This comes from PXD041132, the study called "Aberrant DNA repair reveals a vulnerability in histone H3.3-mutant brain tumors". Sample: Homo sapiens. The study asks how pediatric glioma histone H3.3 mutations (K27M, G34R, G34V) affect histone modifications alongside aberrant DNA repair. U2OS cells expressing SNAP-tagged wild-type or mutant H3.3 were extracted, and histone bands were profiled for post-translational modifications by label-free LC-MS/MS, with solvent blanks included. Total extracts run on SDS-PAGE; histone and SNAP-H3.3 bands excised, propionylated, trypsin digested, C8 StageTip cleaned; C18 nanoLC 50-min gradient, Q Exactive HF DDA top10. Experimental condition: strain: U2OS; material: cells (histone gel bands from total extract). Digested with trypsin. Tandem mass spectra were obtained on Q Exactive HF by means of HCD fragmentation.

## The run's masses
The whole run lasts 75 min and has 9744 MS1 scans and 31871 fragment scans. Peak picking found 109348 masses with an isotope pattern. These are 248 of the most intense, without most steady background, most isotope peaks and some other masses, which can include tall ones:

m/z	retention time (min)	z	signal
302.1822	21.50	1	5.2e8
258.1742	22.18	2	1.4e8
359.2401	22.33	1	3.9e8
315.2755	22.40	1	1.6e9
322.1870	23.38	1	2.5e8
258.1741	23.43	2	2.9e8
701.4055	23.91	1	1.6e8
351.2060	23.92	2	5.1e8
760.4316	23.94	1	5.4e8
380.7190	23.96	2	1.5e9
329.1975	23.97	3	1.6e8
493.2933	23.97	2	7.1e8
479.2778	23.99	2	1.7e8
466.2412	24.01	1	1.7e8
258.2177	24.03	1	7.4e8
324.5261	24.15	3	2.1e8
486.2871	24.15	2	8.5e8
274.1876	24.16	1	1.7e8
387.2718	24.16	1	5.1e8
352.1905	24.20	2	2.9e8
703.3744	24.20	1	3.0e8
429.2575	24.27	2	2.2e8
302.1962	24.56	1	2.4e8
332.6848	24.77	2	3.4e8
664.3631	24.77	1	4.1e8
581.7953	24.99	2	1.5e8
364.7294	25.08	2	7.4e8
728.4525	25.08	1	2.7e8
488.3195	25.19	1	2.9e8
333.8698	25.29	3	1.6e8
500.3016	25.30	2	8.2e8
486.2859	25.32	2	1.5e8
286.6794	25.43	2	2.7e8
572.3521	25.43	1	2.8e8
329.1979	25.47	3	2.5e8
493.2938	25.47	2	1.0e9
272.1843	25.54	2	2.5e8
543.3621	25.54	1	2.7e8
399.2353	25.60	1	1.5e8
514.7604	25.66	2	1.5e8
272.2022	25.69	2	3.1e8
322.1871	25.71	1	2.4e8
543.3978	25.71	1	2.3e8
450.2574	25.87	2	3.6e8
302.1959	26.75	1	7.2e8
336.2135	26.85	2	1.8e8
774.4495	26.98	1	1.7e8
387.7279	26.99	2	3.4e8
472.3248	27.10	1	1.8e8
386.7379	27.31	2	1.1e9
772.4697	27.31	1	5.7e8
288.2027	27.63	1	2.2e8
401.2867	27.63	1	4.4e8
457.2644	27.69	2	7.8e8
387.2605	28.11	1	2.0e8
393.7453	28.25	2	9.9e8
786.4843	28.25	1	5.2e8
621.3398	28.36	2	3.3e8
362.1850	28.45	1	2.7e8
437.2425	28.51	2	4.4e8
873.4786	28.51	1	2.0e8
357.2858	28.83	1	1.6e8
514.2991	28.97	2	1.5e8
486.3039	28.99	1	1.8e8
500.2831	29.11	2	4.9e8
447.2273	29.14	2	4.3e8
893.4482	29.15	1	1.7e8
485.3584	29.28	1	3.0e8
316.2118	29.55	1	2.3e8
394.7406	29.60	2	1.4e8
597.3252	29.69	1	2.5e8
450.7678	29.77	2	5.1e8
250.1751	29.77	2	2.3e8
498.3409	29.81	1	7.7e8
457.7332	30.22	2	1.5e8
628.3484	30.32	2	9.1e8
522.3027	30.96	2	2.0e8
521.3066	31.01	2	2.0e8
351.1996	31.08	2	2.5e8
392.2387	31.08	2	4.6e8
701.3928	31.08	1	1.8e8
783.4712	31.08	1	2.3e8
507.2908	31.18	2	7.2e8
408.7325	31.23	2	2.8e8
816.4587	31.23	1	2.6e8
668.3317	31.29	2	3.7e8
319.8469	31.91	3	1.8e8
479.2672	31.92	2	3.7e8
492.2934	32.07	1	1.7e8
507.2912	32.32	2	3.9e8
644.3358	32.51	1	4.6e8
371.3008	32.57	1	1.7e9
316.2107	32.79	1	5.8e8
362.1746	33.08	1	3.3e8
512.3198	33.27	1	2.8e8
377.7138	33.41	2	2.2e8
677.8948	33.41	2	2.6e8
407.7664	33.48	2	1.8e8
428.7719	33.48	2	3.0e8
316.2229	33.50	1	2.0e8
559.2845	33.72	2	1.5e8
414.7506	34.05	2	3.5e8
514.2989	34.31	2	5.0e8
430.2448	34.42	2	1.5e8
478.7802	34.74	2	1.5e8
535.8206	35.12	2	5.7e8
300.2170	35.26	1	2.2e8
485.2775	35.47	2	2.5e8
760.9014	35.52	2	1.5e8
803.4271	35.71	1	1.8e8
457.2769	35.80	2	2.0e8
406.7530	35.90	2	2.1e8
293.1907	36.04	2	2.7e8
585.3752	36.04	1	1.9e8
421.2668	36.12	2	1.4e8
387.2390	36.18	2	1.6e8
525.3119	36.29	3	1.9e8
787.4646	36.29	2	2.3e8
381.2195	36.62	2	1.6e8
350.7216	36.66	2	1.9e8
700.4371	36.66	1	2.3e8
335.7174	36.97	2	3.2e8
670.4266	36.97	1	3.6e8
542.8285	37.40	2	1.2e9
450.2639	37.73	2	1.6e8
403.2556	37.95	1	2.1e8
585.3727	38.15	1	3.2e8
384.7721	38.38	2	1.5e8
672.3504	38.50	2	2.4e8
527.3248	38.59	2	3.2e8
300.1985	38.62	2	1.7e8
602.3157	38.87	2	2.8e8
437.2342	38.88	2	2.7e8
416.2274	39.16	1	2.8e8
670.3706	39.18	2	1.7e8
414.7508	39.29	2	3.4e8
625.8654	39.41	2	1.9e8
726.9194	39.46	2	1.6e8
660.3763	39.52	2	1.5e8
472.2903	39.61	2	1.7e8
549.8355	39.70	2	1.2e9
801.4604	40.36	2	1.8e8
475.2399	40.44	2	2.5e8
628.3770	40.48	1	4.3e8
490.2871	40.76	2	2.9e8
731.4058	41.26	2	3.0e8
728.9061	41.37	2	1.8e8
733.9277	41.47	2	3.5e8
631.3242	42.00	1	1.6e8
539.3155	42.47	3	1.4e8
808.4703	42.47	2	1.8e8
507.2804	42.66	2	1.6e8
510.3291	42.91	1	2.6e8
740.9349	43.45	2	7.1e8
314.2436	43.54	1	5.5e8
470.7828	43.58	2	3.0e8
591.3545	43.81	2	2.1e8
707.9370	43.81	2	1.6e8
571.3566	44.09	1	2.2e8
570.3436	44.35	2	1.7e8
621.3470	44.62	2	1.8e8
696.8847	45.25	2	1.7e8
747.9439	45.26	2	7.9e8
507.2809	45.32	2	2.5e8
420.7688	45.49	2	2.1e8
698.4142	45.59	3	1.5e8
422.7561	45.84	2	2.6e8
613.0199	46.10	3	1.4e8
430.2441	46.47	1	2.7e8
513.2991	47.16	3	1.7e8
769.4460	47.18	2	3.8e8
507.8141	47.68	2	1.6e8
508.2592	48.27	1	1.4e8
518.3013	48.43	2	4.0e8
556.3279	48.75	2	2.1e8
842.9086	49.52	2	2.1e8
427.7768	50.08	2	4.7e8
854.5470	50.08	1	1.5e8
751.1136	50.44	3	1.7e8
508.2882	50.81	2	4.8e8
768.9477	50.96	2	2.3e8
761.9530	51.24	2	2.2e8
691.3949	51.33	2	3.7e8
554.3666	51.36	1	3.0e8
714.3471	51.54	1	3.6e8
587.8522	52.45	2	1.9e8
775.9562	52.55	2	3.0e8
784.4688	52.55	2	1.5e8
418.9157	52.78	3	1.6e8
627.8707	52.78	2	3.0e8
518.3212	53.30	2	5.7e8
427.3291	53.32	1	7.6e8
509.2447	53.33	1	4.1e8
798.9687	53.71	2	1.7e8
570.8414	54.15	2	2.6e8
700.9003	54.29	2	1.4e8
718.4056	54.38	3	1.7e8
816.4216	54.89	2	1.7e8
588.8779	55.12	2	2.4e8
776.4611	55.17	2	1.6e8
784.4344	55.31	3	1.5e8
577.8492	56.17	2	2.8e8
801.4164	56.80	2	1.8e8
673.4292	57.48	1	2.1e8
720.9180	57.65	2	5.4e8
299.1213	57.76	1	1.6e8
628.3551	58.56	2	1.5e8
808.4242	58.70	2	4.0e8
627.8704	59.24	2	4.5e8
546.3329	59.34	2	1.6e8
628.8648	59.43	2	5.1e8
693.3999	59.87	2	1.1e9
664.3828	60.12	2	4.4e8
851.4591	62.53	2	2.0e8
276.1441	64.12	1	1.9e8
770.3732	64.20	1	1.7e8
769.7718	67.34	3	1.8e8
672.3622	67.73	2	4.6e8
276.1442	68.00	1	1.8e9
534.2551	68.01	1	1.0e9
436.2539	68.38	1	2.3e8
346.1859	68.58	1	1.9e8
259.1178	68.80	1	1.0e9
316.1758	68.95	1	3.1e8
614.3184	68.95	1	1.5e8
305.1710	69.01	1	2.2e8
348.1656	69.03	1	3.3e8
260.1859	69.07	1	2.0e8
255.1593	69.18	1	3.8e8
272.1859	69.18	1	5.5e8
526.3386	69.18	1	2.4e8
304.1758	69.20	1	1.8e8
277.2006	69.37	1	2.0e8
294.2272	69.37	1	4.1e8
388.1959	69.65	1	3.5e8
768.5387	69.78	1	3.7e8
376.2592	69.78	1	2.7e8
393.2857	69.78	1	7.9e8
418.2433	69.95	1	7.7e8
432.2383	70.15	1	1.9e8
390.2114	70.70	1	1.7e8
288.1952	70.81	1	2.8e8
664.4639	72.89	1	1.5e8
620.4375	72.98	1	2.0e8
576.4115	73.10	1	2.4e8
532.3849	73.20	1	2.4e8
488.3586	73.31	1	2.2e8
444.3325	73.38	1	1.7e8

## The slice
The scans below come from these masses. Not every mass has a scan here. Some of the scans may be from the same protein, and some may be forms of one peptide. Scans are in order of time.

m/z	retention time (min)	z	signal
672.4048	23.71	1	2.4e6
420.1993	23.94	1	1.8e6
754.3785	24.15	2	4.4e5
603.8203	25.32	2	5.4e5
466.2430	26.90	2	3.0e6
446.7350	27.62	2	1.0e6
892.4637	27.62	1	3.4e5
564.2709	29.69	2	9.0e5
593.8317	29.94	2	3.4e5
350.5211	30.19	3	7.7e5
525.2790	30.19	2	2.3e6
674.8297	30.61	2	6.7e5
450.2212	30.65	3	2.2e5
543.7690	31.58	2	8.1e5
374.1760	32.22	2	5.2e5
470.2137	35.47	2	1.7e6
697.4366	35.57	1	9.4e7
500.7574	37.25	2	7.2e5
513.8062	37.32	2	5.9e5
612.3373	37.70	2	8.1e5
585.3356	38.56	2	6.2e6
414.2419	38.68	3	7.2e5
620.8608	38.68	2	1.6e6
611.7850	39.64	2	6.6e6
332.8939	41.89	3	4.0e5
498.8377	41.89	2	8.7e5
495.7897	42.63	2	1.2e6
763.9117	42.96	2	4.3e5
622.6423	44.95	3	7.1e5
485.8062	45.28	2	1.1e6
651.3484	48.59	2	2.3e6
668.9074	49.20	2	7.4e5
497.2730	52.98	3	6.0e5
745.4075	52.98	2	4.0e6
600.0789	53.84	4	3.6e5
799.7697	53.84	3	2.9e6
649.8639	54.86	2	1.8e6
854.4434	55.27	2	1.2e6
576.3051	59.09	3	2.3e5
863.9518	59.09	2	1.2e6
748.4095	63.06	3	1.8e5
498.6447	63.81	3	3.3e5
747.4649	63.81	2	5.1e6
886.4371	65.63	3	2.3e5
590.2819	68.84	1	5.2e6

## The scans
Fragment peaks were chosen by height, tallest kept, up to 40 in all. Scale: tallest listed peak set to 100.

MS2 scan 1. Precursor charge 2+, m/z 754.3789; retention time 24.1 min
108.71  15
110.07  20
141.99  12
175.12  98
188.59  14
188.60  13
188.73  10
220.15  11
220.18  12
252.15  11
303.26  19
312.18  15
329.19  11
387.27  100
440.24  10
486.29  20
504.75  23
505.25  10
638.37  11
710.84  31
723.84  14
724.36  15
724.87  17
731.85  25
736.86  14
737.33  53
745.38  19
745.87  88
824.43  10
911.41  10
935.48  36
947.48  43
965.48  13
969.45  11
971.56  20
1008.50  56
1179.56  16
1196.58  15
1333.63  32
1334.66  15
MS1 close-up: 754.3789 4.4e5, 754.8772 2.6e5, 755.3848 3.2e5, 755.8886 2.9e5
Ranking: {"GSR[Dimethyl]GNPSGGGNVQHR": 0.85}
Protein: RNA-binding protein EWS (EWSR1, Q01844)
Fragment annotation:
* 175.12 = y1
* 745.87 = p-NH3++
* 1008.50 = y10
* 1333.63 = b14
* 504.75 = y10++
* 110.07 = Imm-H
* 745.38 = p-H2O++
* 1179.56 = y12
* 312.18 = y2
* 1196.58 = b13
* 329.19 = b3
* 969.45 = b11
* 440.24 = y3
* 824.43 = y8

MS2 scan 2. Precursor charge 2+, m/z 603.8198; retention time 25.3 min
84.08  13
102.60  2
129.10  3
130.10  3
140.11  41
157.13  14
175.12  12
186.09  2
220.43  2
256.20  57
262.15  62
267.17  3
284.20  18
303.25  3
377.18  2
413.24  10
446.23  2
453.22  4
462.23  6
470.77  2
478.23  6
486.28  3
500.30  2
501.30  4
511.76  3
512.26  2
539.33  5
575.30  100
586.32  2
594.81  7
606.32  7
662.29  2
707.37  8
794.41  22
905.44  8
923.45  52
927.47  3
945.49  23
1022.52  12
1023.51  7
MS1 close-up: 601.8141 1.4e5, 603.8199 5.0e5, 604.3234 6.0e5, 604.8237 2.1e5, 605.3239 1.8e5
Ranking: {"K[Propionyl]VESTKTDSR": 0.85}
Protein: Peptidyl-prolyl cis-trans isomerase B (PPIB, P23284)
Fragment annotation:
* 262.15 = y2
* 256.20 = a2
* 923.45 = y8
* 945.49 = b8
* 794.41 = y7
* 284.20 = b2
* 157.13 = a1
* 84.08 = Imm-K-NH3
* 175.12 = y1
* 1022.52 = y9
* 413.24 = b3
* 905.44 = y8-H2O
* 707.37 = y6
* 606.32 = y5
* 478.23 = y4
* 462.23 = y8++
* 453.22 = y8-H2O++
* 511.76 = y9++
* 927.47 = b8-H2O
* 267.17 = b2-NH3
* 377.18 = y3
* 446.23 = ESTK internal

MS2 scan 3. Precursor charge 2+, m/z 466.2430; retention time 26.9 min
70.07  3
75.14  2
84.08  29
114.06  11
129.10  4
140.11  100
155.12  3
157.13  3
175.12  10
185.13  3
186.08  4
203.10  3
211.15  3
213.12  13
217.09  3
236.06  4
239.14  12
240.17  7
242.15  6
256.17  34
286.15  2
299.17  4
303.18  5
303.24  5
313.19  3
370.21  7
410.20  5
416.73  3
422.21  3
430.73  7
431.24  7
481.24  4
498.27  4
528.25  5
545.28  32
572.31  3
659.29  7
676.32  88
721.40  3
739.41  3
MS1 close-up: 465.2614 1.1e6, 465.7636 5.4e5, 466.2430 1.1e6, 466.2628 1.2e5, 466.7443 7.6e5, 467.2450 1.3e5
Ranking: {"AK[Propionyl]MNQQR": 0.90}
Protein: 5'-3' exoribonuclease 2 (XRN2, Q9H0D6) (or a close relative)
Fragment annotation:
* 676.32 = y5
* 256.17 = b2
* 545.28 = y4
* 239.14 = b2-NH3
* 175.12 = y1
* 431.24 = y3
* 659.29 = y5-NH3
* 430.73 = y6++
* 303.18 = y2
* 528.25 = y4-NH3
* 422.21 = y6-NH3++
* 286.15 = y2-NH3

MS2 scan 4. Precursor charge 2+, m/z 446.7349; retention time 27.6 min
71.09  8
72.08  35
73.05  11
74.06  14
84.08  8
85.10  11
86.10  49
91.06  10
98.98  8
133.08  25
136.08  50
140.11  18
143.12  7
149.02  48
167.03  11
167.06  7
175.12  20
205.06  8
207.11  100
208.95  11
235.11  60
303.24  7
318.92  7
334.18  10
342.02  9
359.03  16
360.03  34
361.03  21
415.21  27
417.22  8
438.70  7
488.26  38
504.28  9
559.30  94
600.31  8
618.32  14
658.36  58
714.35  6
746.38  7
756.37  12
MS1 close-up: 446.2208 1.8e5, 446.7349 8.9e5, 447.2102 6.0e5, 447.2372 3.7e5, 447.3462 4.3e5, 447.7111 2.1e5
Ranking: {"AYVAANQR": 0.99}
Protein: UPF0449 protein C19orf25 (C19orf25, Q9UFG5)
Fragment annotation:
* 207.11 = a2
* 559.30 = y5
* 235.11 = b2
* 658.36 = y6
* 136.08 = Imm-Y
* 488.26 = y4
* 72.08 = Imm-V
* 175.12 = y1
* 334.18 = b3
* 417.22 = y3

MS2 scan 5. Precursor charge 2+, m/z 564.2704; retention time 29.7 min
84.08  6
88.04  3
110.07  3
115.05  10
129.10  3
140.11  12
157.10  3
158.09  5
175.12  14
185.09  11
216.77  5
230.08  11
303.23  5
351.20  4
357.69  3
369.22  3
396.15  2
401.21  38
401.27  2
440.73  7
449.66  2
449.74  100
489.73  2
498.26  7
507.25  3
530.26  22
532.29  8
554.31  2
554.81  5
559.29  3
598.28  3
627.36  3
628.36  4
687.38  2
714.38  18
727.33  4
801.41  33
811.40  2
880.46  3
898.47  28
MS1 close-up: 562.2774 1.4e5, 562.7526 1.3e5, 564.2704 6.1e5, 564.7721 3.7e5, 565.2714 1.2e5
Ranking: {"GGDPSK[Propionyl]EPER": 0.90}
Protein: NADH dehydrogenase [ubiquinone] 1 beta subcomplex subunit 8, mitochondrial (NDUFB8, O95169)
Fragment annotation:
* 449.74 = y7++
* 401.21 = y3
* 801.41 = y6
* 898.47 = y7
* 530.26 = y4
* 714.38 = y5
* 175.12 = y1
* 230.08 = b3
* 185.09 = PS internal
* 115.05 = b2
* 498.26 = PSK[Propionyl]E internal
* 440.73 = y7-H2O++
* 158.09 = y1-NH3
* 351.20 = PSK[Propionyl]-H2O internal
* 727.33 = b7
* 88.04 = Imm-D
* 369.22 = PSK[Propionyl] internal
* 157.10 = PS-CO internal
* 507.25 = y8++
* 357.69 = y5++
* 880.46 = y7-H2O
* 598.28 = b6
* 396.15 = b5-H2O

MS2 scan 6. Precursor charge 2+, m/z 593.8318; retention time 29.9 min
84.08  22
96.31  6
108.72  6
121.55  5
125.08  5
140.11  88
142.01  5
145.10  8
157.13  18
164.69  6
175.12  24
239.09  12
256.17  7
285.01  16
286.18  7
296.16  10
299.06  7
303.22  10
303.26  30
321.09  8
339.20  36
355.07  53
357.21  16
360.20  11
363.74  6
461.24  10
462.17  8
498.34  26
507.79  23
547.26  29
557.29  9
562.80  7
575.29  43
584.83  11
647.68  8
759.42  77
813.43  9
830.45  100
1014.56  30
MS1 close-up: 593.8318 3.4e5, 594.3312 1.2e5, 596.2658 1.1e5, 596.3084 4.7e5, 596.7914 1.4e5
Ranking: {"ATK[Propionyl]AK[Propionyl]NTGQR": 0.90}
Protein: TATA box-binding protein-associated factor RNA polymerase I subunit D (TAF1D, Q9H5J8)
Fragment annotation:
* 830.45 = y7
* 759.42 = y6
* 575.29 = y5
* 339.20 = b3-H2O
* 175.12 = y1
* 507.79 = y8++
* 357.21 = b3
* 360.20 = y3
* 584.83 = p-H2O++
* 461.24 = y4
* 813.43 = y7-NH3
* 557.29 = y5-H2O
* 145.10 = a2
* 286.18 = TK[Propionyl] internal
* 256.17 = K[Propionyl]A internal

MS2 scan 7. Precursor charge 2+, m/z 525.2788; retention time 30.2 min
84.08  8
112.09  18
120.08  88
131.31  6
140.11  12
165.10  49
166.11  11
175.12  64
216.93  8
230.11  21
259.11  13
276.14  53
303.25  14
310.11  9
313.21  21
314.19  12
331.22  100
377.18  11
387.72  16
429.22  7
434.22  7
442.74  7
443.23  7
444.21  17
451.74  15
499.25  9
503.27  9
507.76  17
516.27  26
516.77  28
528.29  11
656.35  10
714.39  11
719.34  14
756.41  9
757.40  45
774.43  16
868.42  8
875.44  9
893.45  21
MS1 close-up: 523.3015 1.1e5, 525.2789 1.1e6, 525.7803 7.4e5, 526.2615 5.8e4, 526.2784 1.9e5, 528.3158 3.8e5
Ranking: {"FQTQVDRR": 0.99}
Protein: Secernin-2 (SCRN2, Q96FV2)
Fragment annotation:
* 331.22 = y2
* 120.08 = Imm-F
* 175.12 = y1
* 276.14 = b2
* 757.40 = y6-NH3
* 516.77 = p-NH3++
* 516.27 = p-H2O++
* 313.21 = y2-H2O
* 230.11 = QT internal
* 112.09 = Imm-R-NH3
* 444.21 = TQVD internal
* 774.43 = y6
* 387.72 = y6++
* 451.74 = y7++
* 719.34 = b6
* 259.11 = b2-NH3
* 314.19 = y2-NH3
* 528.29 = y4-NH3
* 377.18 = b3
* 656.35 = y5-NH3
* 875.44 = b7
* 756.41 = y6-H2O
* 429.22 = y3-NH3
* 443.23 = y7-NH3++
* 442.74 = y7-H2O++

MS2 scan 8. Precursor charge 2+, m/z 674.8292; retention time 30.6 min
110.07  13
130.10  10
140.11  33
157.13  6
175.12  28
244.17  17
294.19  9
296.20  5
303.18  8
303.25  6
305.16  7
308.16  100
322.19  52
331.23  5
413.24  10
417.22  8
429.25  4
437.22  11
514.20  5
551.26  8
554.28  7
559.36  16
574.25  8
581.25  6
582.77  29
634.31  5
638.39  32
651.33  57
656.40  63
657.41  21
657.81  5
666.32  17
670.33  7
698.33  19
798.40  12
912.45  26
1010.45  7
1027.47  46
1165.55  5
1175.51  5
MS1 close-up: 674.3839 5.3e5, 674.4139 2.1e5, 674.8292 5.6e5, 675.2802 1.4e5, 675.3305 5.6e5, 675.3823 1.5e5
Ranking: {"K[Propionyl]HDNFPHNQR": 0.85, "[Propionyl]-KHDNFPHNQR": 0.05}
The doubt is over which residue is modified.
Protein: Translin-associated protein X (TSNAX, Q99598)
Fragment annotation for the first candidate:
* 651.33 = y5
* 322.19 = b2
* 1027.47 = y8
* 582.77 = y9++
* 175.12 = y1
* 912.45 = y7
* 698.33 = b5
* 666.32 = p-NH3++
* 110.07 = Imm-H
* 798.40 = y6
* 437.22 = b3
* 294.19 = a2
* 417.22 = y3
* 551.26 = b4
* 303.18 = y2
* 574.25 = y9-NH3++
* 1010.45 = y8-NH3
* 305.16 = b2-NH3
* 670.33 = a5
* 554.28 = y4
* 157.13 = a1
* 634.31 = y5-NH3
* 514.20 = HDNF internal

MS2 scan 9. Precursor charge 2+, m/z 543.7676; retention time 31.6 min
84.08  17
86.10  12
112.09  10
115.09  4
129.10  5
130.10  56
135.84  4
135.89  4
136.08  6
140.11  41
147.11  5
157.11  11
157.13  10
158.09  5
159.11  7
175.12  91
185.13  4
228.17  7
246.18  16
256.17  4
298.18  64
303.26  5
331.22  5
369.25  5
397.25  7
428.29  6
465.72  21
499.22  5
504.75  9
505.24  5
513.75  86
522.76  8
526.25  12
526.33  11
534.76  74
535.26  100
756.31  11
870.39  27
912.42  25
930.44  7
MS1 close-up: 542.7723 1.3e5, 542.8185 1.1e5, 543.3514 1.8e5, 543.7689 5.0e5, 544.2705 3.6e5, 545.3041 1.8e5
Ranking: unassigned

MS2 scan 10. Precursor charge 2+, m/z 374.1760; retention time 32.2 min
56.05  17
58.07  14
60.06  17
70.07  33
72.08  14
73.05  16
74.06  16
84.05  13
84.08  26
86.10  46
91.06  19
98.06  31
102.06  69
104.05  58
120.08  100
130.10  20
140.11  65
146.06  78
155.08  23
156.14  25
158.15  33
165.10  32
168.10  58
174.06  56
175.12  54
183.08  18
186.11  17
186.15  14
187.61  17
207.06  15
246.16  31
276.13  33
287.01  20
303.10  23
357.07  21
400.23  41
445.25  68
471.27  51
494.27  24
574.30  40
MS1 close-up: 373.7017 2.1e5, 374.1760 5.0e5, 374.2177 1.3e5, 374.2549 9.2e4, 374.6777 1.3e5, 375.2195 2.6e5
Ranking: {"[Acetyl]-MEGAAAR": 0.50}
Protein: PDZ domain-containing protein GIPC3 (GIPC3, Q8TF64), if the peptide is right
Fragment annotation:
* 146.06 = a1
* 102.06 = Imm-E
* 445.25 = y5
* 104.05 = Imm-M
* 174.06 = b1
* 175.12 = y1
* 574.30 = y6
* 246.16 = y2
* 303.10 = b2
* 84.05 = Imm-E-H2O

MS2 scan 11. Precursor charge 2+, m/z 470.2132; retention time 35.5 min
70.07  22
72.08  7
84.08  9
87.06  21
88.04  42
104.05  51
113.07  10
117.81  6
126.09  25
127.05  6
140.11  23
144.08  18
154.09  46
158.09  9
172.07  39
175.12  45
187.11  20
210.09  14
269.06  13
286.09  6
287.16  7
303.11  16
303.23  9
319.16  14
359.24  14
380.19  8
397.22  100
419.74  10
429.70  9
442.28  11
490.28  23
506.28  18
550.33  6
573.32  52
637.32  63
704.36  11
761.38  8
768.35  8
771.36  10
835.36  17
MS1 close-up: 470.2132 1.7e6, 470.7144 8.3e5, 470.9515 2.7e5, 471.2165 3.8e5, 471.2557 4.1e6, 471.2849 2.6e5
Ranking: {"NGMMM[Oxidation]K[Propionyl]R": 0.65, "NGMM[Oxidation]MK[Propionyl]R": 0.25}
The doubt is over which residue is modified.
Protein: Endoplasmic reticulum resident protein 44 (ERP44, Q9BS26)
Fragment annotation for the first candidate:
* 637.32 = y4
* 573.32 = y4-CH4SO
* 104.05 = Imm-M
* 175.12 = y1
* 172.07 = b2
* 87.06 = a1
* 144.08 = a2
* 506.28 = y3
* 303.11 = b3
* 359.24 = y2
* 319.16 = y4++
* 442.28 = y3-CH4SO
* 704.36 = y5-CH4SO
* 158.09 = y1-NH3
* 768.35 = y5
* 761.38 = y6-CH4SO
* 287.16 = y4-CH4SO++
* 286.09 = b3-NH3

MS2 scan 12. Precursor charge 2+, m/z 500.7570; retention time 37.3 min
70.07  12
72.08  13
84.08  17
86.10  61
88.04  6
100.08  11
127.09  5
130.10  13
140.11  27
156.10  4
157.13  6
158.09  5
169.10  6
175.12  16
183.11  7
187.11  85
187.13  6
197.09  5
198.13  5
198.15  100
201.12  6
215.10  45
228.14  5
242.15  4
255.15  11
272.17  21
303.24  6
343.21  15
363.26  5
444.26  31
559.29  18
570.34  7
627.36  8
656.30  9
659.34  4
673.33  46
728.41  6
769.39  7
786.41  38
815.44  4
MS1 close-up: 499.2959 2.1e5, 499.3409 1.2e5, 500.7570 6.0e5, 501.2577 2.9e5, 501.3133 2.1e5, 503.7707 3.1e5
Ranking: {"DVLNDTAPR": 0.99}
Protein: Glutamine--tRNA ligase (QARS1, P47897)
Fragment annotation:
* 187.11 = a2
* 86.10 = Imm-L/I
* 673.33 = y6
* 215.10 = b2
* 786.41 = y7
* 444.26 = y4
* 272.17 = y2
* 559.29 = y5
* 175.12 = y1
* 343.21 = y3
* 72.08 = Imm-V
* 70.07 = Imm-P
* 255.15 = y2-NH3
* 656.30 = y6-NH3
* 769.39 = y7-NH3
* 169.10 = AP internal
* 88.04 = a1
* 228.14 = LN internal
* 158.09 = y1-NH3
* 197.09 = b2-H2O

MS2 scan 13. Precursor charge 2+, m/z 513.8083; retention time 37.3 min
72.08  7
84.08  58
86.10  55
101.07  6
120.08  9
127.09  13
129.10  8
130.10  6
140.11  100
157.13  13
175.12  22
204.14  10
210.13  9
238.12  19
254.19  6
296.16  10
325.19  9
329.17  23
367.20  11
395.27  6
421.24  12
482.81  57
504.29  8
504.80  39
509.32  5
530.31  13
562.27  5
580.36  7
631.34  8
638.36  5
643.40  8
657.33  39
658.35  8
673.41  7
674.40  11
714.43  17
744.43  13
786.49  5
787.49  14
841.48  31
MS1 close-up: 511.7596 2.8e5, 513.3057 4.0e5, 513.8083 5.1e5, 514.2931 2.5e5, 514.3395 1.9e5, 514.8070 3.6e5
Ranking: {"QK[Propionyl]ALGK[Propionyl]NR": 0.65}
Protein: Probable ATP-dependent RNA helicase DDX27 (DDX27, Q96GQ7), if the peptide is right
Fragment annotation:
* 86.10 = Imm-L/I
* 504.80 = p-H2O++
* 175.12 = y1
* 714.43 = y6
* 530.31 = y4
* 367.20 = b3-NH3
* 296.16 = b2-NH3
* 643.40 = y5
* 101.07 = a1

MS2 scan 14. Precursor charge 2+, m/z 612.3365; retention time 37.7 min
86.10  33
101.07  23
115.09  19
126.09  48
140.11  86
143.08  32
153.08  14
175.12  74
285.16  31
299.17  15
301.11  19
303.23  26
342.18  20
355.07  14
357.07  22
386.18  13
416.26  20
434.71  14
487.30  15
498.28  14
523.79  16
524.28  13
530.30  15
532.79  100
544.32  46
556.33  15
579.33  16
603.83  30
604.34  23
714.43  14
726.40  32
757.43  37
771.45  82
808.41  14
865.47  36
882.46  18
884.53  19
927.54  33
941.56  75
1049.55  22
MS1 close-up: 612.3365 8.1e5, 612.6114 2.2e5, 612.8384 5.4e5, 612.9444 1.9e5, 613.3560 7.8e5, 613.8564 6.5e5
Ranking: {"AAAQRFYGK[Propionyl]R": 0.90}
Protein: Leucine-rich repeat-containing protein 42 (LRRC42, Q9Y546)
Fragment annotation:
* 175.12 = y1
* 865.47 = y6-NH3
* 143.08 = b2
* 726.40 = y5
* 603.83 = p-NH3++
* 101.07 = Imm-Q
* 1049.55 = b9
* 416.26 = y3
* 342.18 = b4
* 115.09 = a2
* 579.33 = y4
* 808.41 = b7
* 498.28 = b5

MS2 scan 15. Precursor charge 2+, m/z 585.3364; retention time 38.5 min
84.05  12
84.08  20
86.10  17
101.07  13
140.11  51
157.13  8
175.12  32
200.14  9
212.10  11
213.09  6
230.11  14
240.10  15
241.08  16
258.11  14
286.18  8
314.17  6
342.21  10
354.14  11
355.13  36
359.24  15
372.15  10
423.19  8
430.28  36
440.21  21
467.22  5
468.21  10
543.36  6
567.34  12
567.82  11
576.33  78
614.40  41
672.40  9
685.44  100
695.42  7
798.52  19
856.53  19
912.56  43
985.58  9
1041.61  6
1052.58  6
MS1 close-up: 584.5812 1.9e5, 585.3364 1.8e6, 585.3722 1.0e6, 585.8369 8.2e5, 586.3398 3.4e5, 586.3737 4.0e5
Ranking: {"QENIAK[Propionyl]AK[Propionyl]R": 0.90}
Protein: Small integral membrane protein 15 (SMIM15, Q7Z3B0)
Fragment annotation:
* 685.44 = y5
* 576.33 = p-H2O++
* 912.56 = y7
* 614.40 = y4
* 355.13 = b3-NH3
* 430.28 = y3
* 175.12 = y1
* 798.52 = y6
* 86.10 = Imm-L/I
* 241.08 = b2-NH3
* 359.24 = y2
* 240.10 = b2-H2O
* 258.11 = b2
* 230.11 = a2
* 101.07 = a1
* 84.05 = Imm-E-H2O
* 354.14 = b3-H2O
* 468.21 = b4-NH3
* 372.15 = b3
* 342.21 = y2-NH3
* 1041.61 = y8
* 467.22 = b4-H2O

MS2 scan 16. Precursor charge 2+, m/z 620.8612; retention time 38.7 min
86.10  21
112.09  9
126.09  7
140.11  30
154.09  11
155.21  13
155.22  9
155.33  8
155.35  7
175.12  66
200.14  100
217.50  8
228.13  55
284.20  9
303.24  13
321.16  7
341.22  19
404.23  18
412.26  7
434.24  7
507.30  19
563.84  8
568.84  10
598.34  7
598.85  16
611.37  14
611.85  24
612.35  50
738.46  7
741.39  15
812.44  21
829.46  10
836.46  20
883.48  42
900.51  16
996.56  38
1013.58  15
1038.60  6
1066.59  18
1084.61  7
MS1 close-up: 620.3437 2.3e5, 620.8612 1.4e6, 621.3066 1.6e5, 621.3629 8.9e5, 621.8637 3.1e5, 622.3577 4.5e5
Ranking: {"NILASNPRVTR": 0.99}
Protein: Histone chaperone ASF1B (ASF1B, Q9NVP2) (or a close relative)
Fragment annotation:
* 200.14 = a2
* 175.12 = y1
* 228.13 = b2
* 612.35 = p-NH3++
* 883.48 = y8-NH3
* 996.56 = y9-NH3
* 611.85 = p-H2O++
* 812.44 = y7-NH3
* 86.10 = Imm-L/I
* 341.22 = b3
* 507.30 = y9++
* 1066.59 = b10
* 900.51 = y8
* 1013.58 = y9
* 611.37 = y5-NH3
* 829.46 = y7
* 112.09 = Imm-R-NH3
* 563.84 = y10++
* 412.26 = b4
* 1038.60 = a10

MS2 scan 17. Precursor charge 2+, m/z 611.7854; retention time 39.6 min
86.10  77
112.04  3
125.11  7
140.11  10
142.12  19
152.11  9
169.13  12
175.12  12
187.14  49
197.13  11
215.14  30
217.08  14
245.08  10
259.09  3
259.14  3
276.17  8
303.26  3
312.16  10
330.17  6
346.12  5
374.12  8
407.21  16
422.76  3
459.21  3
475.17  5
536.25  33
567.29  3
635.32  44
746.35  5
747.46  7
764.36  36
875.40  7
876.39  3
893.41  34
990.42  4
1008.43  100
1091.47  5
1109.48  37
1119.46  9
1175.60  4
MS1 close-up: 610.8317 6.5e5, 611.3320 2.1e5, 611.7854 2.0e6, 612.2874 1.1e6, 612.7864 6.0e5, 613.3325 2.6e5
Ranking: {"LTDEEVEMTR": 0.99}
Protein: Mitochondrial-processing peptidase subunit alpha (PMPCA, Q10713)
Fragment annotation:
* 1008.43 = y8
* 86.10 = Imm-L/I
* 187.14 = a2
* 635.32 = y5
* 1109.48 = y9
* 764.36 = y6
* 893.41 = y7
* 536.25 = y4
* 215.14 = b2
* 407.21 = y3
* 217.08 = TD internal
* 175.12 = y1
* 197.13 = b2-H2O
* 312.16 = b3-H2O
* 245.08 = DE internal
* 276.17 = y2
* 374.12 = DEE internal
* 875.40 = y7-H2O
* 330.17 = b3
* 746.35 = y6-H2O
* 346.12 = TDE internal
* 475.17 = TDEE internal
* 1091.47 = y9-H2O
* 990.42 = y8-H2O
* 259.09 = EE internal
* 459.21 = b4
* 259.14 = y2-NH3

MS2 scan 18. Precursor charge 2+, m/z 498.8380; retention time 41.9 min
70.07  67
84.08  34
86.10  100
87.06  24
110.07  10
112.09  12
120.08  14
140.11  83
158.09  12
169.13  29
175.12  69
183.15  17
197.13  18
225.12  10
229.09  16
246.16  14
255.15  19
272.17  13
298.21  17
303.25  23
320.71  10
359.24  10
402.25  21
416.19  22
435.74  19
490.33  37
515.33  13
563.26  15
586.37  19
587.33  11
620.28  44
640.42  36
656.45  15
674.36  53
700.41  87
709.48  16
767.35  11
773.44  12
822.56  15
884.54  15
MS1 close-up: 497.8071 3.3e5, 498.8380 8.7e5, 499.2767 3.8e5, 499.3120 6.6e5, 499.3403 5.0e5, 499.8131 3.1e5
Ranking: {"K[Propionyl]LLARALR": 0.90}
Protein: Cytosolic acyl coenzyme A thioester hydrolase (ACOT7, O00154) (or a close relative)
Fragment annotation:
* 86.10 = Imm-L/I
* 175.12 = y1
* 490.33 = p-NH3++
* 586.37 = y5
* 298.21 = b2
* 709.48 = b6
* 822.56 = b7
* 515.33 = y4
* 158.09 = y1-NH3
* 112.09 = Imm-R-NH3
* 359.24 = y3

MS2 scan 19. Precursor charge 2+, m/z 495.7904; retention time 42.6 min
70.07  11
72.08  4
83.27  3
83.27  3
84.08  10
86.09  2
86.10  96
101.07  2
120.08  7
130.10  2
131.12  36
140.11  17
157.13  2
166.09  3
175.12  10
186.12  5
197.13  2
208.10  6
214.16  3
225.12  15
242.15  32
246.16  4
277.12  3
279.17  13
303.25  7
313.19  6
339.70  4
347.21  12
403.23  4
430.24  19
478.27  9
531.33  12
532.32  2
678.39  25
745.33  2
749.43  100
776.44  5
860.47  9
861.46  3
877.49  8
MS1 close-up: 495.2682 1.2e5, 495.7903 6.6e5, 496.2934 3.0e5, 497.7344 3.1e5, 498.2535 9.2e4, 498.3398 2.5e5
Ranking: {"LQAFK[Propionyl]TAR": 0.90}
Protein: Isoform 3 of Methenyltetrahydrofolate synthase domain-containing protein (MTHFSD, Q2M296-3)
Fragment annotation:
* 749.43 = y6
* 86.10 = Imm-L/I
* 242.15 = b2
* 678.39 = y5
* 430.24 = y7-H2O++
* 225.12 = b2-NH3
* 531.33 = y4
* 347.21 = y3
* 175.12 = y1
* 877.49 = y7
* 120.08 = Imm-F
* 313.19 = b3
* 246.16 = y2
* 339.70 = y5++
* 403.23 = AFK[Propionyl] internal
* 214.16 = a2
* 101.07 = Imm-Q

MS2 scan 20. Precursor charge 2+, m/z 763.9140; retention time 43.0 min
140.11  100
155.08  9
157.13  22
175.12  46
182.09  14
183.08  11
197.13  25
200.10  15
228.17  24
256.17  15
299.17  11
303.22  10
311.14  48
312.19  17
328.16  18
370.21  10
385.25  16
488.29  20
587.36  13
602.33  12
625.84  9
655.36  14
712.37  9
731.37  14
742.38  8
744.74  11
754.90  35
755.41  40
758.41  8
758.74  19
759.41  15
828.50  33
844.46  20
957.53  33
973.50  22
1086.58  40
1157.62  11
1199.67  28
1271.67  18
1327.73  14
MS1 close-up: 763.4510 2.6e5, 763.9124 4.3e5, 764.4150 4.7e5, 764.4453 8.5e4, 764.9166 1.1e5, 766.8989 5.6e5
Ranking: {"QAQLEEGK[Propionyl]VK[Propionyl]ER": 0.90}
Protein: Pre-mRNA-splicing factor ISY1 homolog (ISY1, Q9ULR0)
Fragment annotation:
* 311.14 = b3-NH3
* 175.12 = y1
* 1086.58 = y8
* 754.90 = p-H2O++
* 828.50 = y6
* 957.53 = y7
* 1199.67 = y9
* 488.29 = y3
* 328.16 = b3
* 200.10 = b2
* 655.36 = y10-H2O++
* 182.09 = b2-H2O
* 1327.73 = y10
* 587.36 = y4
* 183.08 = b2-NH3

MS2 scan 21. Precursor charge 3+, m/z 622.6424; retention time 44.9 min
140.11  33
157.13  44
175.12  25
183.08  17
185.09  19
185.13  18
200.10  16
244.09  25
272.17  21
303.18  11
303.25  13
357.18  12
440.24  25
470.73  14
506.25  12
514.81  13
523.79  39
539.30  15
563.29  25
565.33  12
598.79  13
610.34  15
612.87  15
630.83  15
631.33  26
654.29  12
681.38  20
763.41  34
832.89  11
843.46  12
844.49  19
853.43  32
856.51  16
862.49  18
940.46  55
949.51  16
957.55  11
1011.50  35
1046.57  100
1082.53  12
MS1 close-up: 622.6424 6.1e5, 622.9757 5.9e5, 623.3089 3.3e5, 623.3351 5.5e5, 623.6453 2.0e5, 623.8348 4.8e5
Ranking: {"ALQDLENAASGDAAVHQR": 0.99}
Protein: Regulation of nuclear pre-mRNA domain-containing protein 1A (RPRD1A, Q96P16)
Fragment annotation:
* 940.46 = y9
* 157.13 = a2
* 1011.50 = y10
* 853.43 = y8
* 440.24 = y3
* 244.09 = GDA internal
* 175.12 = y1
* 681.38 = y6
* 185.13 = b2
* 610.34 = y5
* 539.30 = y4
* 470.73 = y9++
* 598.79 = y12++
* 1082.53 = y11
* 506.25 = y10++
* 357.18 = LQD internal
* 832.89 = y16-NH3++
* 303.18 = y2

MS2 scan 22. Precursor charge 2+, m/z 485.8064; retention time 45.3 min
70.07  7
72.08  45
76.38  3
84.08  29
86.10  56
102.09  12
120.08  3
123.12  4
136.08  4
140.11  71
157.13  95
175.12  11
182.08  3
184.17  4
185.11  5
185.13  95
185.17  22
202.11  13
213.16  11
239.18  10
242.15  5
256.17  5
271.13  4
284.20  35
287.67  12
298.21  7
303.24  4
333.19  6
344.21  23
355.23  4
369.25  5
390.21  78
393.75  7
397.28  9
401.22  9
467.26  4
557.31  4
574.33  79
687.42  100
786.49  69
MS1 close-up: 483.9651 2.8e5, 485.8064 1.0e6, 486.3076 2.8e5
Ranking: {"ALVLK[Propionyl]GASR": 0.90}
Protein: NF-kappa-B inhibitor epsilon (NFKBIE, O00221)
Fragment annotation:
* 687.42 = y6
* 185.13 = b2
* 157.13 = a2
* 574.33 = y5
* 390.21 = y4
* 786.49 = y7
* 86.10 = Imm-L/I
* 72.08 = Imm-V
* 284.20 = b3
* 344.21 = y6++
* 185.17 = LV-CO internal
* 287.67 = y5++
* 175.12 = y1
* 213.16 = LV internal
* 397.28 = b4
* 393.75 = y7++
* 298.21 = LK[Propionyl] internal
* 333.19 = y3
* 242.15 = K[Propionyl]G internal
* 355.23 = b7++
* 557.31 = y5-NH3

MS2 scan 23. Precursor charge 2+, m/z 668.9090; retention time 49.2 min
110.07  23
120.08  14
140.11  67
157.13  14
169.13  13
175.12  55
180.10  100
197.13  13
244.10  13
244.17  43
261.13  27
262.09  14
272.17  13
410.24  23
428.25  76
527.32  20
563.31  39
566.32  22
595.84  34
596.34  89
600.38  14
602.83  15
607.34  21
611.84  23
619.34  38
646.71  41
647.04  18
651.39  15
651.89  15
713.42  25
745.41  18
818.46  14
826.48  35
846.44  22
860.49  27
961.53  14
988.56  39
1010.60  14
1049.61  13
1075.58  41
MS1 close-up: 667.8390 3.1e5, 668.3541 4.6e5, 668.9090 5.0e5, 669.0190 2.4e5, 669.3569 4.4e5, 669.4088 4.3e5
Ranking: {"GLRK[Propionyl]PEVGGVIR": 0.40}
Protein: Large ribosomal subunit protein uL11m (MRPL11, Q9Y3B7), if the peptide is right
Fragment annotation:
* 175.12 = y1
* 826.48 = y8
* 410.24 = b7-NH3++
* 1010.60 = y9
* 600.38 = y6
* 1049.61 = b10

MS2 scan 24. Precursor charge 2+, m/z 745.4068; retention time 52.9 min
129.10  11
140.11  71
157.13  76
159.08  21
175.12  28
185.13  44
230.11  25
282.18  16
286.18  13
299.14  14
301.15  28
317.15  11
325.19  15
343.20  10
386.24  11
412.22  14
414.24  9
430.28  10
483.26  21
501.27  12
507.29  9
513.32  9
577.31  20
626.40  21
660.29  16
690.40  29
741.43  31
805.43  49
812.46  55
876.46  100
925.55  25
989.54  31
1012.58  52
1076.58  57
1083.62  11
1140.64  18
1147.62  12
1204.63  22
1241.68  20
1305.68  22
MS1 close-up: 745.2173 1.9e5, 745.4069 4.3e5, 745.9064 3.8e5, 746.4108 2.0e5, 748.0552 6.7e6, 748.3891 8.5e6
Ranking: {"AITGASLADIM[Oxidation]AK[Propionyl]R": 0.90}
Protein: Large ribosomal subunit protein eL24 (RPL24, P83731)
Fragment annotation:
* 876.46 = y7
* 157.13 = a2
* 1076.58 = y9
* 812.46 = y7-CH4SO
* 1012.58 = y9-CH4SO
* 805.43 = y6
* 185.13 = b2
* 741.43 = y6-CH4SO
* 989.54 = y8
* 690.40 = y5
* 175.12 = y1
* 230.11 = TGA internal
* 925.55 = y8-CH4SO
* 1305.68 = y12
* 1204.63 = y11
* 159.08 = TG internal
* 483.26 = b6-H2O
* 626.40 = y5-CH4SO
* 1241.68 = y12-CH4SO
* 577.31 = y4
* 1140.64 = y11-CH4SO
* 325.19 = b4-H2O
* 286.18 = b3
* 501.27 = b6
* 1147.62 = y10
* 317.15 = TGAS internal
* 386.24 = a5
* 1083.62 = y10-CH4SO
* 343.20 = b4
* 430.28 = y3
* 513.32 = y4-CH4SO
* 414.24 = b5

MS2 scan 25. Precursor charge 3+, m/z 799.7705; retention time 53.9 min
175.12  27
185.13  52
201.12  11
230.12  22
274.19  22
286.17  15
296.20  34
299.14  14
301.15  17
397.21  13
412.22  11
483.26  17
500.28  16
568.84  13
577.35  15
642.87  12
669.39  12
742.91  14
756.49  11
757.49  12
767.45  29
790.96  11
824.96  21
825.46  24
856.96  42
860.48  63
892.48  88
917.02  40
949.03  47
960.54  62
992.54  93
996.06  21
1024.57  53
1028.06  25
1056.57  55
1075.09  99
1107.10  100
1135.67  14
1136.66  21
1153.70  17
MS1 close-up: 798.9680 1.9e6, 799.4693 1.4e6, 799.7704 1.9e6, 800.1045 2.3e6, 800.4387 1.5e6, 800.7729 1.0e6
Relative to scan 24, this peptide measures about 907.49 Da heavier. The peaks in common include scan 24's b2, b3 and y1.
Ranking: {"AITGASLADIM[Oxidation]AK[Propionyl]RNQK[Propionyl]PEVR": 0.85}
Protein: Large ribosomal subunit protein eL24 (RPL24, P83731)
Fragment annotation:
* 1107.10 = y19++
* 1075.09 = y19-CH4SO++
* 992.54 = y16++
* 892.48 = y14++
* 860.48 = y14-CH4SO++
* 960.54 = y16-CH4SO++
* 1056.57 = y18++
* 1024.57 = y18-CH4SO++
* 185.13 = b2
* 949.03 = y15++
* 856.96 = y13++
* 917.02 = y15-CH4SO++
* 175.12 = y1
* 1028.06 = y17++
* 825.46 = y13-CH4SO++ isotope
* 230.12 = TGA internal
* 274.19 = y2
* 996.06 = y17-CH4SO++
* 824.96 = y13-CH4SO++
* 483.26 = b6-H2O
* 500.28 = y4
* 286.17 = b3
* 742.91 = y11++
* 669.39 = y10++
* 201.12 = SL internal

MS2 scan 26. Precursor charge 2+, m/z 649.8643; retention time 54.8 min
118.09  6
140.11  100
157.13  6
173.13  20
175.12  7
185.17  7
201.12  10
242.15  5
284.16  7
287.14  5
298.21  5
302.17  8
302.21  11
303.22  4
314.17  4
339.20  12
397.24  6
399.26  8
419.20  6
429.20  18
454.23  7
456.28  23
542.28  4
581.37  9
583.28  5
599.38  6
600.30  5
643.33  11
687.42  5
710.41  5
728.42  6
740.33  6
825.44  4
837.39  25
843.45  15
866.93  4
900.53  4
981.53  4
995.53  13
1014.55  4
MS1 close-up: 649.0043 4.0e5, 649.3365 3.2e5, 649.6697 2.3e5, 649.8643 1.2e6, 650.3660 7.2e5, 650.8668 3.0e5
Ranking: {"TVTLK[Propionyl]EDPGK[Propionyl]V": 0.90}
Protein: Glutamine--tRNA ligase (QARS1, P47897)
Fragment annotation:
* 456.28 = y4
* 173.13 = a2
* 429.20 = K[Propionyl]ED internal
* 843.45 = b7
* 339.20 = PGK[Propionyl] internal
* 302.21 = y2
* 201.12 = b2
* 581.37 = b5-H2O
* 399.26 = TLK[Propionyl] internal
* 302.17 = b3
* 454.23 = DPGK[Propionyl] internal
* 284.16 = b3-H2O
* 397.24 = b4-H2O
* 599.38 = b5
* 728.42 = b6
* 118.09 = y1
* 710.41 = b6-H2O
* 542.28 = LK[Propionyl]ED internal
* 825.44 = b7-H2O

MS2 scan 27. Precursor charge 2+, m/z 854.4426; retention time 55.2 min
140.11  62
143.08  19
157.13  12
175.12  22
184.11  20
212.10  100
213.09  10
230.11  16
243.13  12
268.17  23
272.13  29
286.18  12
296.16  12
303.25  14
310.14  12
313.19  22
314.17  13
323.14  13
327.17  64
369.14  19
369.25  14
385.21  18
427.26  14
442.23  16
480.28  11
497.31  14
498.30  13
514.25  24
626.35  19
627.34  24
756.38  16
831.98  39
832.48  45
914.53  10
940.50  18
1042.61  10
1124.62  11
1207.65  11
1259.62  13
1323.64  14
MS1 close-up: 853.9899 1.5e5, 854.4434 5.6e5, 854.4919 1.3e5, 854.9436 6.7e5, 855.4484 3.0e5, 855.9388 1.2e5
Ranking: {"AAELELEK[Propionyl]K[Propionyl]QEPNP": 0.90}
Protein: Homeobox protein TGIF2LX (TGIF2LX, Q8IUE1)
Fragment annotation:
* 212.10 = y2-H2O
* 327.17 = y3
* 272.13 = b3
* 514.25 = b5
* 143.08 = b2
* 626.35 = EK[Propionyl]K[Propionyl]Q internal
* 940.50 = b8
* 385.21 = b4
* 442.23 = K[Propionyl]QE internal
* 230.11 = y2
* 756.38 = b7
* 427.26 = LEK[Propionyl] internal
* 497.31 = K[Propionyl]K[Propionyl]Q internal
* 314.17 = AEL internal
* 296.16 = AEL-H2O internal
* 310.14 = y3-NH3
* 1124.62 = b9
* 213.09 = y2-NH3

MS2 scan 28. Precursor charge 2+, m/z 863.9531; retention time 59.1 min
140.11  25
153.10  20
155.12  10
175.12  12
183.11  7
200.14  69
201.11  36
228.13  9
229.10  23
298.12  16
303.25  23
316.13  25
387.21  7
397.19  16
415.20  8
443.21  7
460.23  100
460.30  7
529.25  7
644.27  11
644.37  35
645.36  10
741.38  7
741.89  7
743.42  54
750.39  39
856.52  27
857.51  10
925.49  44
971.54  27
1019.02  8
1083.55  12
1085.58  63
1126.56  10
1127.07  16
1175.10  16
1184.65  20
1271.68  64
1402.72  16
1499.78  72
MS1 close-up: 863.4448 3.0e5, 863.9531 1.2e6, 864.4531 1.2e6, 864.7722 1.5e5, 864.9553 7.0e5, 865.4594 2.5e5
Ranking: {"NIPMSVNDIVK[Propionyl]PGMR": 0.90}
Protein: DnaJ homolog subfamily B member 4 (DNAJB4, Q9UDY4)
Fragment annotation:
* 460.23 = y4
* 1499.78 = y13
* 200.14 = a2
* 1271.68 = y11
* 1085.58 = y9
* 743.42 = y6
* 750.39 = y13++
* 201.11 = PM-CO internal
* 971.54 = y8
* 316.13 = PMS internal
* 229.10 = PM internal
* 1184.65 = y10
* 1402.72 = y12
* 298.12 = PMS-H2O internal
* 175.12 = y1
* 1083.55 = b10
* 228.13 = b2
* 415.20 = PMSV internal
* 443.21 = y4-NH3
* 741.89 = y13-H2O++ isotope
* 741.38 = y13-H2O++

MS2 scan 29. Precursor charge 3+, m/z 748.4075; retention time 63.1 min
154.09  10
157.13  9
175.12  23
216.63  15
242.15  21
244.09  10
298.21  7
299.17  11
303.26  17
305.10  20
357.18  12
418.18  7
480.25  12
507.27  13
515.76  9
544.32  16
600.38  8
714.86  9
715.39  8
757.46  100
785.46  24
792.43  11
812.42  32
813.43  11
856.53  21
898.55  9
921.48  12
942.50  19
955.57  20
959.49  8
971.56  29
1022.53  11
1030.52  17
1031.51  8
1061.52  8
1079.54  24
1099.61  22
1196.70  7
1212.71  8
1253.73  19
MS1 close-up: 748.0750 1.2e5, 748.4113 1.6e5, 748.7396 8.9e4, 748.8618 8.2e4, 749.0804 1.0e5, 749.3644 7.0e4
Ranking: {"IK[Propionyl]AQDEAFALQDVPLSSVVR with an M+1 precursor": 0.40}
Protein: Large ribosomal subunit protein uL11m (MRPL11, Q9Y3B7), if the peptide is right
Fragment annotation:
* 757.46 = y7
* 812.42 = b7
* 971.56 = y9
* 175.12 = y1
* 1099.61 = y10
* 856.53 = y8
* 242.15 = LQ internal
* 1030.52 = b9
* 480.25 = b8++
* 357.18 = LQD internal
* 244.09 = QD internal
* 515.76 = b9++
* 1212.71 = y11
* 959.49 = b8
* 298.21 = b2

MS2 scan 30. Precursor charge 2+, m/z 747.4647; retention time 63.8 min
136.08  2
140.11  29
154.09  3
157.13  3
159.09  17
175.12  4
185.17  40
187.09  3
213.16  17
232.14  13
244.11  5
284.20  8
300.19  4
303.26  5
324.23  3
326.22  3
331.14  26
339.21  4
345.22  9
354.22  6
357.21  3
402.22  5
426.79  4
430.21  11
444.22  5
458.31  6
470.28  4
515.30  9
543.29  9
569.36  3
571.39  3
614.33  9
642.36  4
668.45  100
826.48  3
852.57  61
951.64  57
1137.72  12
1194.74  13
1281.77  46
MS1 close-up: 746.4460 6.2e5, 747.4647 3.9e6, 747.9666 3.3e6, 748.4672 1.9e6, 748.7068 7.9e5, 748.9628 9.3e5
Ranking: {"LVSGWVK[Propionyl]PIIIGR": 0.90}
Protein: Isocitrate dehydrogenase [NADP] cytoplasmic (IDH1, O75874)
Fragment annotation:
* 668.45 = y6
* 852.57 = y7
* 951.64 = y8
* 1281.77 = y11
* 185.17 = a2
* 331.14 = SGW internal
* 213.16 = b2
* 159.09 = Imm-W
* 1194.74 = y10
* 232.14 = y2
* 1137.72 = y9
* 430.21 = VSGW internal
* 345.22 = y3
* 543.29 = b5
* 515.30 = a5
* 284.20 = VK[Propionyl] internal
* 458.31 = y4
* 244.11 = GW internal
* 175.12 = y1
* 426.79 = y7++
* 642.36 = b6
* 470.28 = WVK[Propionyl] internal
* 300.19 = b3
* 339.21 = b4-H2O
* 826.48 = b7
* 357.21 = b4
* 324.23 = PII internal
* 571.39 = y5
* 569.36 = y9++

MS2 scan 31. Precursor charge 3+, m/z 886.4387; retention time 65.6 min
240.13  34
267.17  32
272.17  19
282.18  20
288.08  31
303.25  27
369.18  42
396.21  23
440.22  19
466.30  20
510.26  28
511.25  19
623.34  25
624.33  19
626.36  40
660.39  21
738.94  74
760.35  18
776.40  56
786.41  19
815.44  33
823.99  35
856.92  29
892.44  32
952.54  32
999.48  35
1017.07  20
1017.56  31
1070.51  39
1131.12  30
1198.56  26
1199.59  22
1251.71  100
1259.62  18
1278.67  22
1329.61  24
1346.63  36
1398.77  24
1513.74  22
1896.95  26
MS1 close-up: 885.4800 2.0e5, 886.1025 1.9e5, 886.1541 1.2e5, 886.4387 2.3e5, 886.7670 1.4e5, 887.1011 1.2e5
Ranking: {"AGEDLEREVAQMK[Propionyl]QAALPAAEAASSG with an M+1 precursor": 0.40}
Protein: UPF0449 protein C19orf25 (C19orf25, Q9UFG5), if the peptide is right
Fragment annotation:
* 369.18 = PAAE internal
* 1070.51 = b10
* 999.48 = b9
* 240.13 = PAA internal
* 892.44 = b16++
* 856.92 = b15++
* 1198.56 = b11
* 1896.95 = b17
* 1329.61 = b12
* 1513.74 = b13
* 282.18 = ALP internal
* 511.25 = PAAEAA internal
* 440.22 = PAAEA internal
* 760.35 = y9

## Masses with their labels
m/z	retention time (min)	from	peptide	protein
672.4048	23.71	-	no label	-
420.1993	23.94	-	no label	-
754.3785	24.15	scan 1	GSR[Dimethyl]GNPSGGGNVQHR	EWSR1
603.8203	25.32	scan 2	K[Propionyl]VESTKTDSR	PPIB
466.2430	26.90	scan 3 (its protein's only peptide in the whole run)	AK[Propionyl]MNQQR	XRN2 (or a close relative) (rests on one peptide)
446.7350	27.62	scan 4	AYVAANQR	C19orf25
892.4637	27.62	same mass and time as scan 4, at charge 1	AYVAANQR	C19orf25
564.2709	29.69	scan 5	GGDPSK[Propionyl]EPER	NDUFB8
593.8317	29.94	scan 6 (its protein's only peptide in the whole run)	ATK[Propionyl]AK[Propionyl]NTGQR	TAF1D (rests on one peptide)
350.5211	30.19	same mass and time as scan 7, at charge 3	FQTQVDRR	SCRN2
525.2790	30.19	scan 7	FQTQVDRR	SCRN2
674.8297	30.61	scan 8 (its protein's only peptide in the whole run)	K[Propionyl]HDNFPHNQR (site uncertain)	TSNAX (rests on one peptide)
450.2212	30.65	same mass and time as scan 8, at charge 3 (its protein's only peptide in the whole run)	K[Propionyl]HDNFPHNQR (site uncertain)	TSNAX (rests on one peptide)
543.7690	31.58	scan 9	no label	-
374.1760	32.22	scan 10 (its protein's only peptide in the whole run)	[Acetyl]-MEGAAAR (only a guess)	GIPC3, if the peptide is right (rests on one peptide)
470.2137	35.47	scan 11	NGMMM[Oxidation]K[Propionyl]R (site uncertain)	ERP44
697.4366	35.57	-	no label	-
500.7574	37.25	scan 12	DVLNDTAPR	QARS1
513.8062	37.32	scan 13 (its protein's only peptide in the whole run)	QK[Propionyl]ALGK[Propionyl]NR (uncertain)	DDX27, if the peptide is right (rests on one peptide)
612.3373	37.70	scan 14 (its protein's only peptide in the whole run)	AAAQRFYGK[Propionyl]R	LRRC42 (rests on one peptide)
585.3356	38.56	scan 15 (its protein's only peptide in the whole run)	QENIAK[Propionyl]AK[Propionyl]R	SMIM15 (rests on one peptide)
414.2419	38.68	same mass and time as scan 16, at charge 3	NILASNPRVTR	ASF1B (or a close relative)
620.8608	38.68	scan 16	NILASNPRVTR	ASF1B (or a close relative)
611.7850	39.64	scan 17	LTDEEVEMTR	PMPCA
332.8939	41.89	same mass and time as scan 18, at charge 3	K[Propionyl]LLARALR	ACOT7 (or a close relative)
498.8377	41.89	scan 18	K[Propionyl]LLARALR	ACOT7 (or a close relative)
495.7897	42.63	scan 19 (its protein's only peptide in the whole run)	LQAFK[Propionyl]TAR	MTHFSD (rests on one peptide)
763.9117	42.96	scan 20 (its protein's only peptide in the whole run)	QAQLEEGK[Propionyl]VK[Propionyl]ER	ISY1 (rests on one peptide)
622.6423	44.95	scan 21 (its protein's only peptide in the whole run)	ALQDLENAASGDAAVHQR	RPRD1A (rests on one peptide)
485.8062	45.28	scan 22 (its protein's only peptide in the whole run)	ALVLK[Propionyl]GASR	NFKBIE (rests on one peptide)
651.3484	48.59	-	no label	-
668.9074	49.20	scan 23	GLRK[Propionyl]PEVGGVIR (only a guess)	MRPL11, if the peptide is right
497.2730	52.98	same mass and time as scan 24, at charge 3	AITGASLADIM[Oxidation]AK[Propionyl]R	RPL24
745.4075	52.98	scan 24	AITGASLADIM[Oxidation]AK[Propionyl]R	RPL24
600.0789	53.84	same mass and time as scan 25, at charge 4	AITGASLADIM[Oxidation]AK[Propionyl]RNQK[Propionyl]PEVR	RPL24
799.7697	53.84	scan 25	AITGASLADIM[Oxidation]AK[Propionyl]RNQK[Propionyl]PEVR	RPL24
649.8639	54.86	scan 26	TVTLK[Propionyl]EDPGK[Propionyl]V	QARS1
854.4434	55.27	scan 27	AAELELEK[Propionyl]K[Propionyl]QEPNP	TGIF2LX
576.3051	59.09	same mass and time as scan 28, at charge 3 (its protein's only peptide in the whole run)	NIPMSVNDIVK[Propionyl]PGMR	DNAJB4 (rests on one peptide)
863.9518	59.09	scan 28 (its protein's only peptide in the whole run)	NIPMSVNDIVK[Propionyl]PGMR	DNAJB4 (rests on one peptide)
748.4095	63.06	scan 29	IK[Propionyl]AQDEAFALQDVPLSSVVR with an M+1 precursor (only a guess)	MRPL11, if the peptide is right
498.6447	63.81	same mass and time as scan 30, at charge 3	LVSGWVK[Propionyl]PIIIGR	IDH1
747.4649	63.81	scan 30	LVSGWVK[Propionyl]PIIIGR	IDH1
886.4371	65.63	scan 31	AGEDLEREVAQMK[Propionyl]QAALPAAEAASSG with an M+1 precursor (only a guess)	C19orf25, if the peptide is right
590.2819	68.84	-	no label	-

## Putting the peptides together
- Scans 12 and 26: 2 peptides of Glutamine--tRNA ligase (QARS1, P47897). These scans cover residues 559-567 and 765-775 of its 775 residues.
- Scans 24 and 25: 2 peptides of Large ribosomal subunit protein eL24 (RPL24, P83731). These scans cover residues 81-101 of its 157 residues.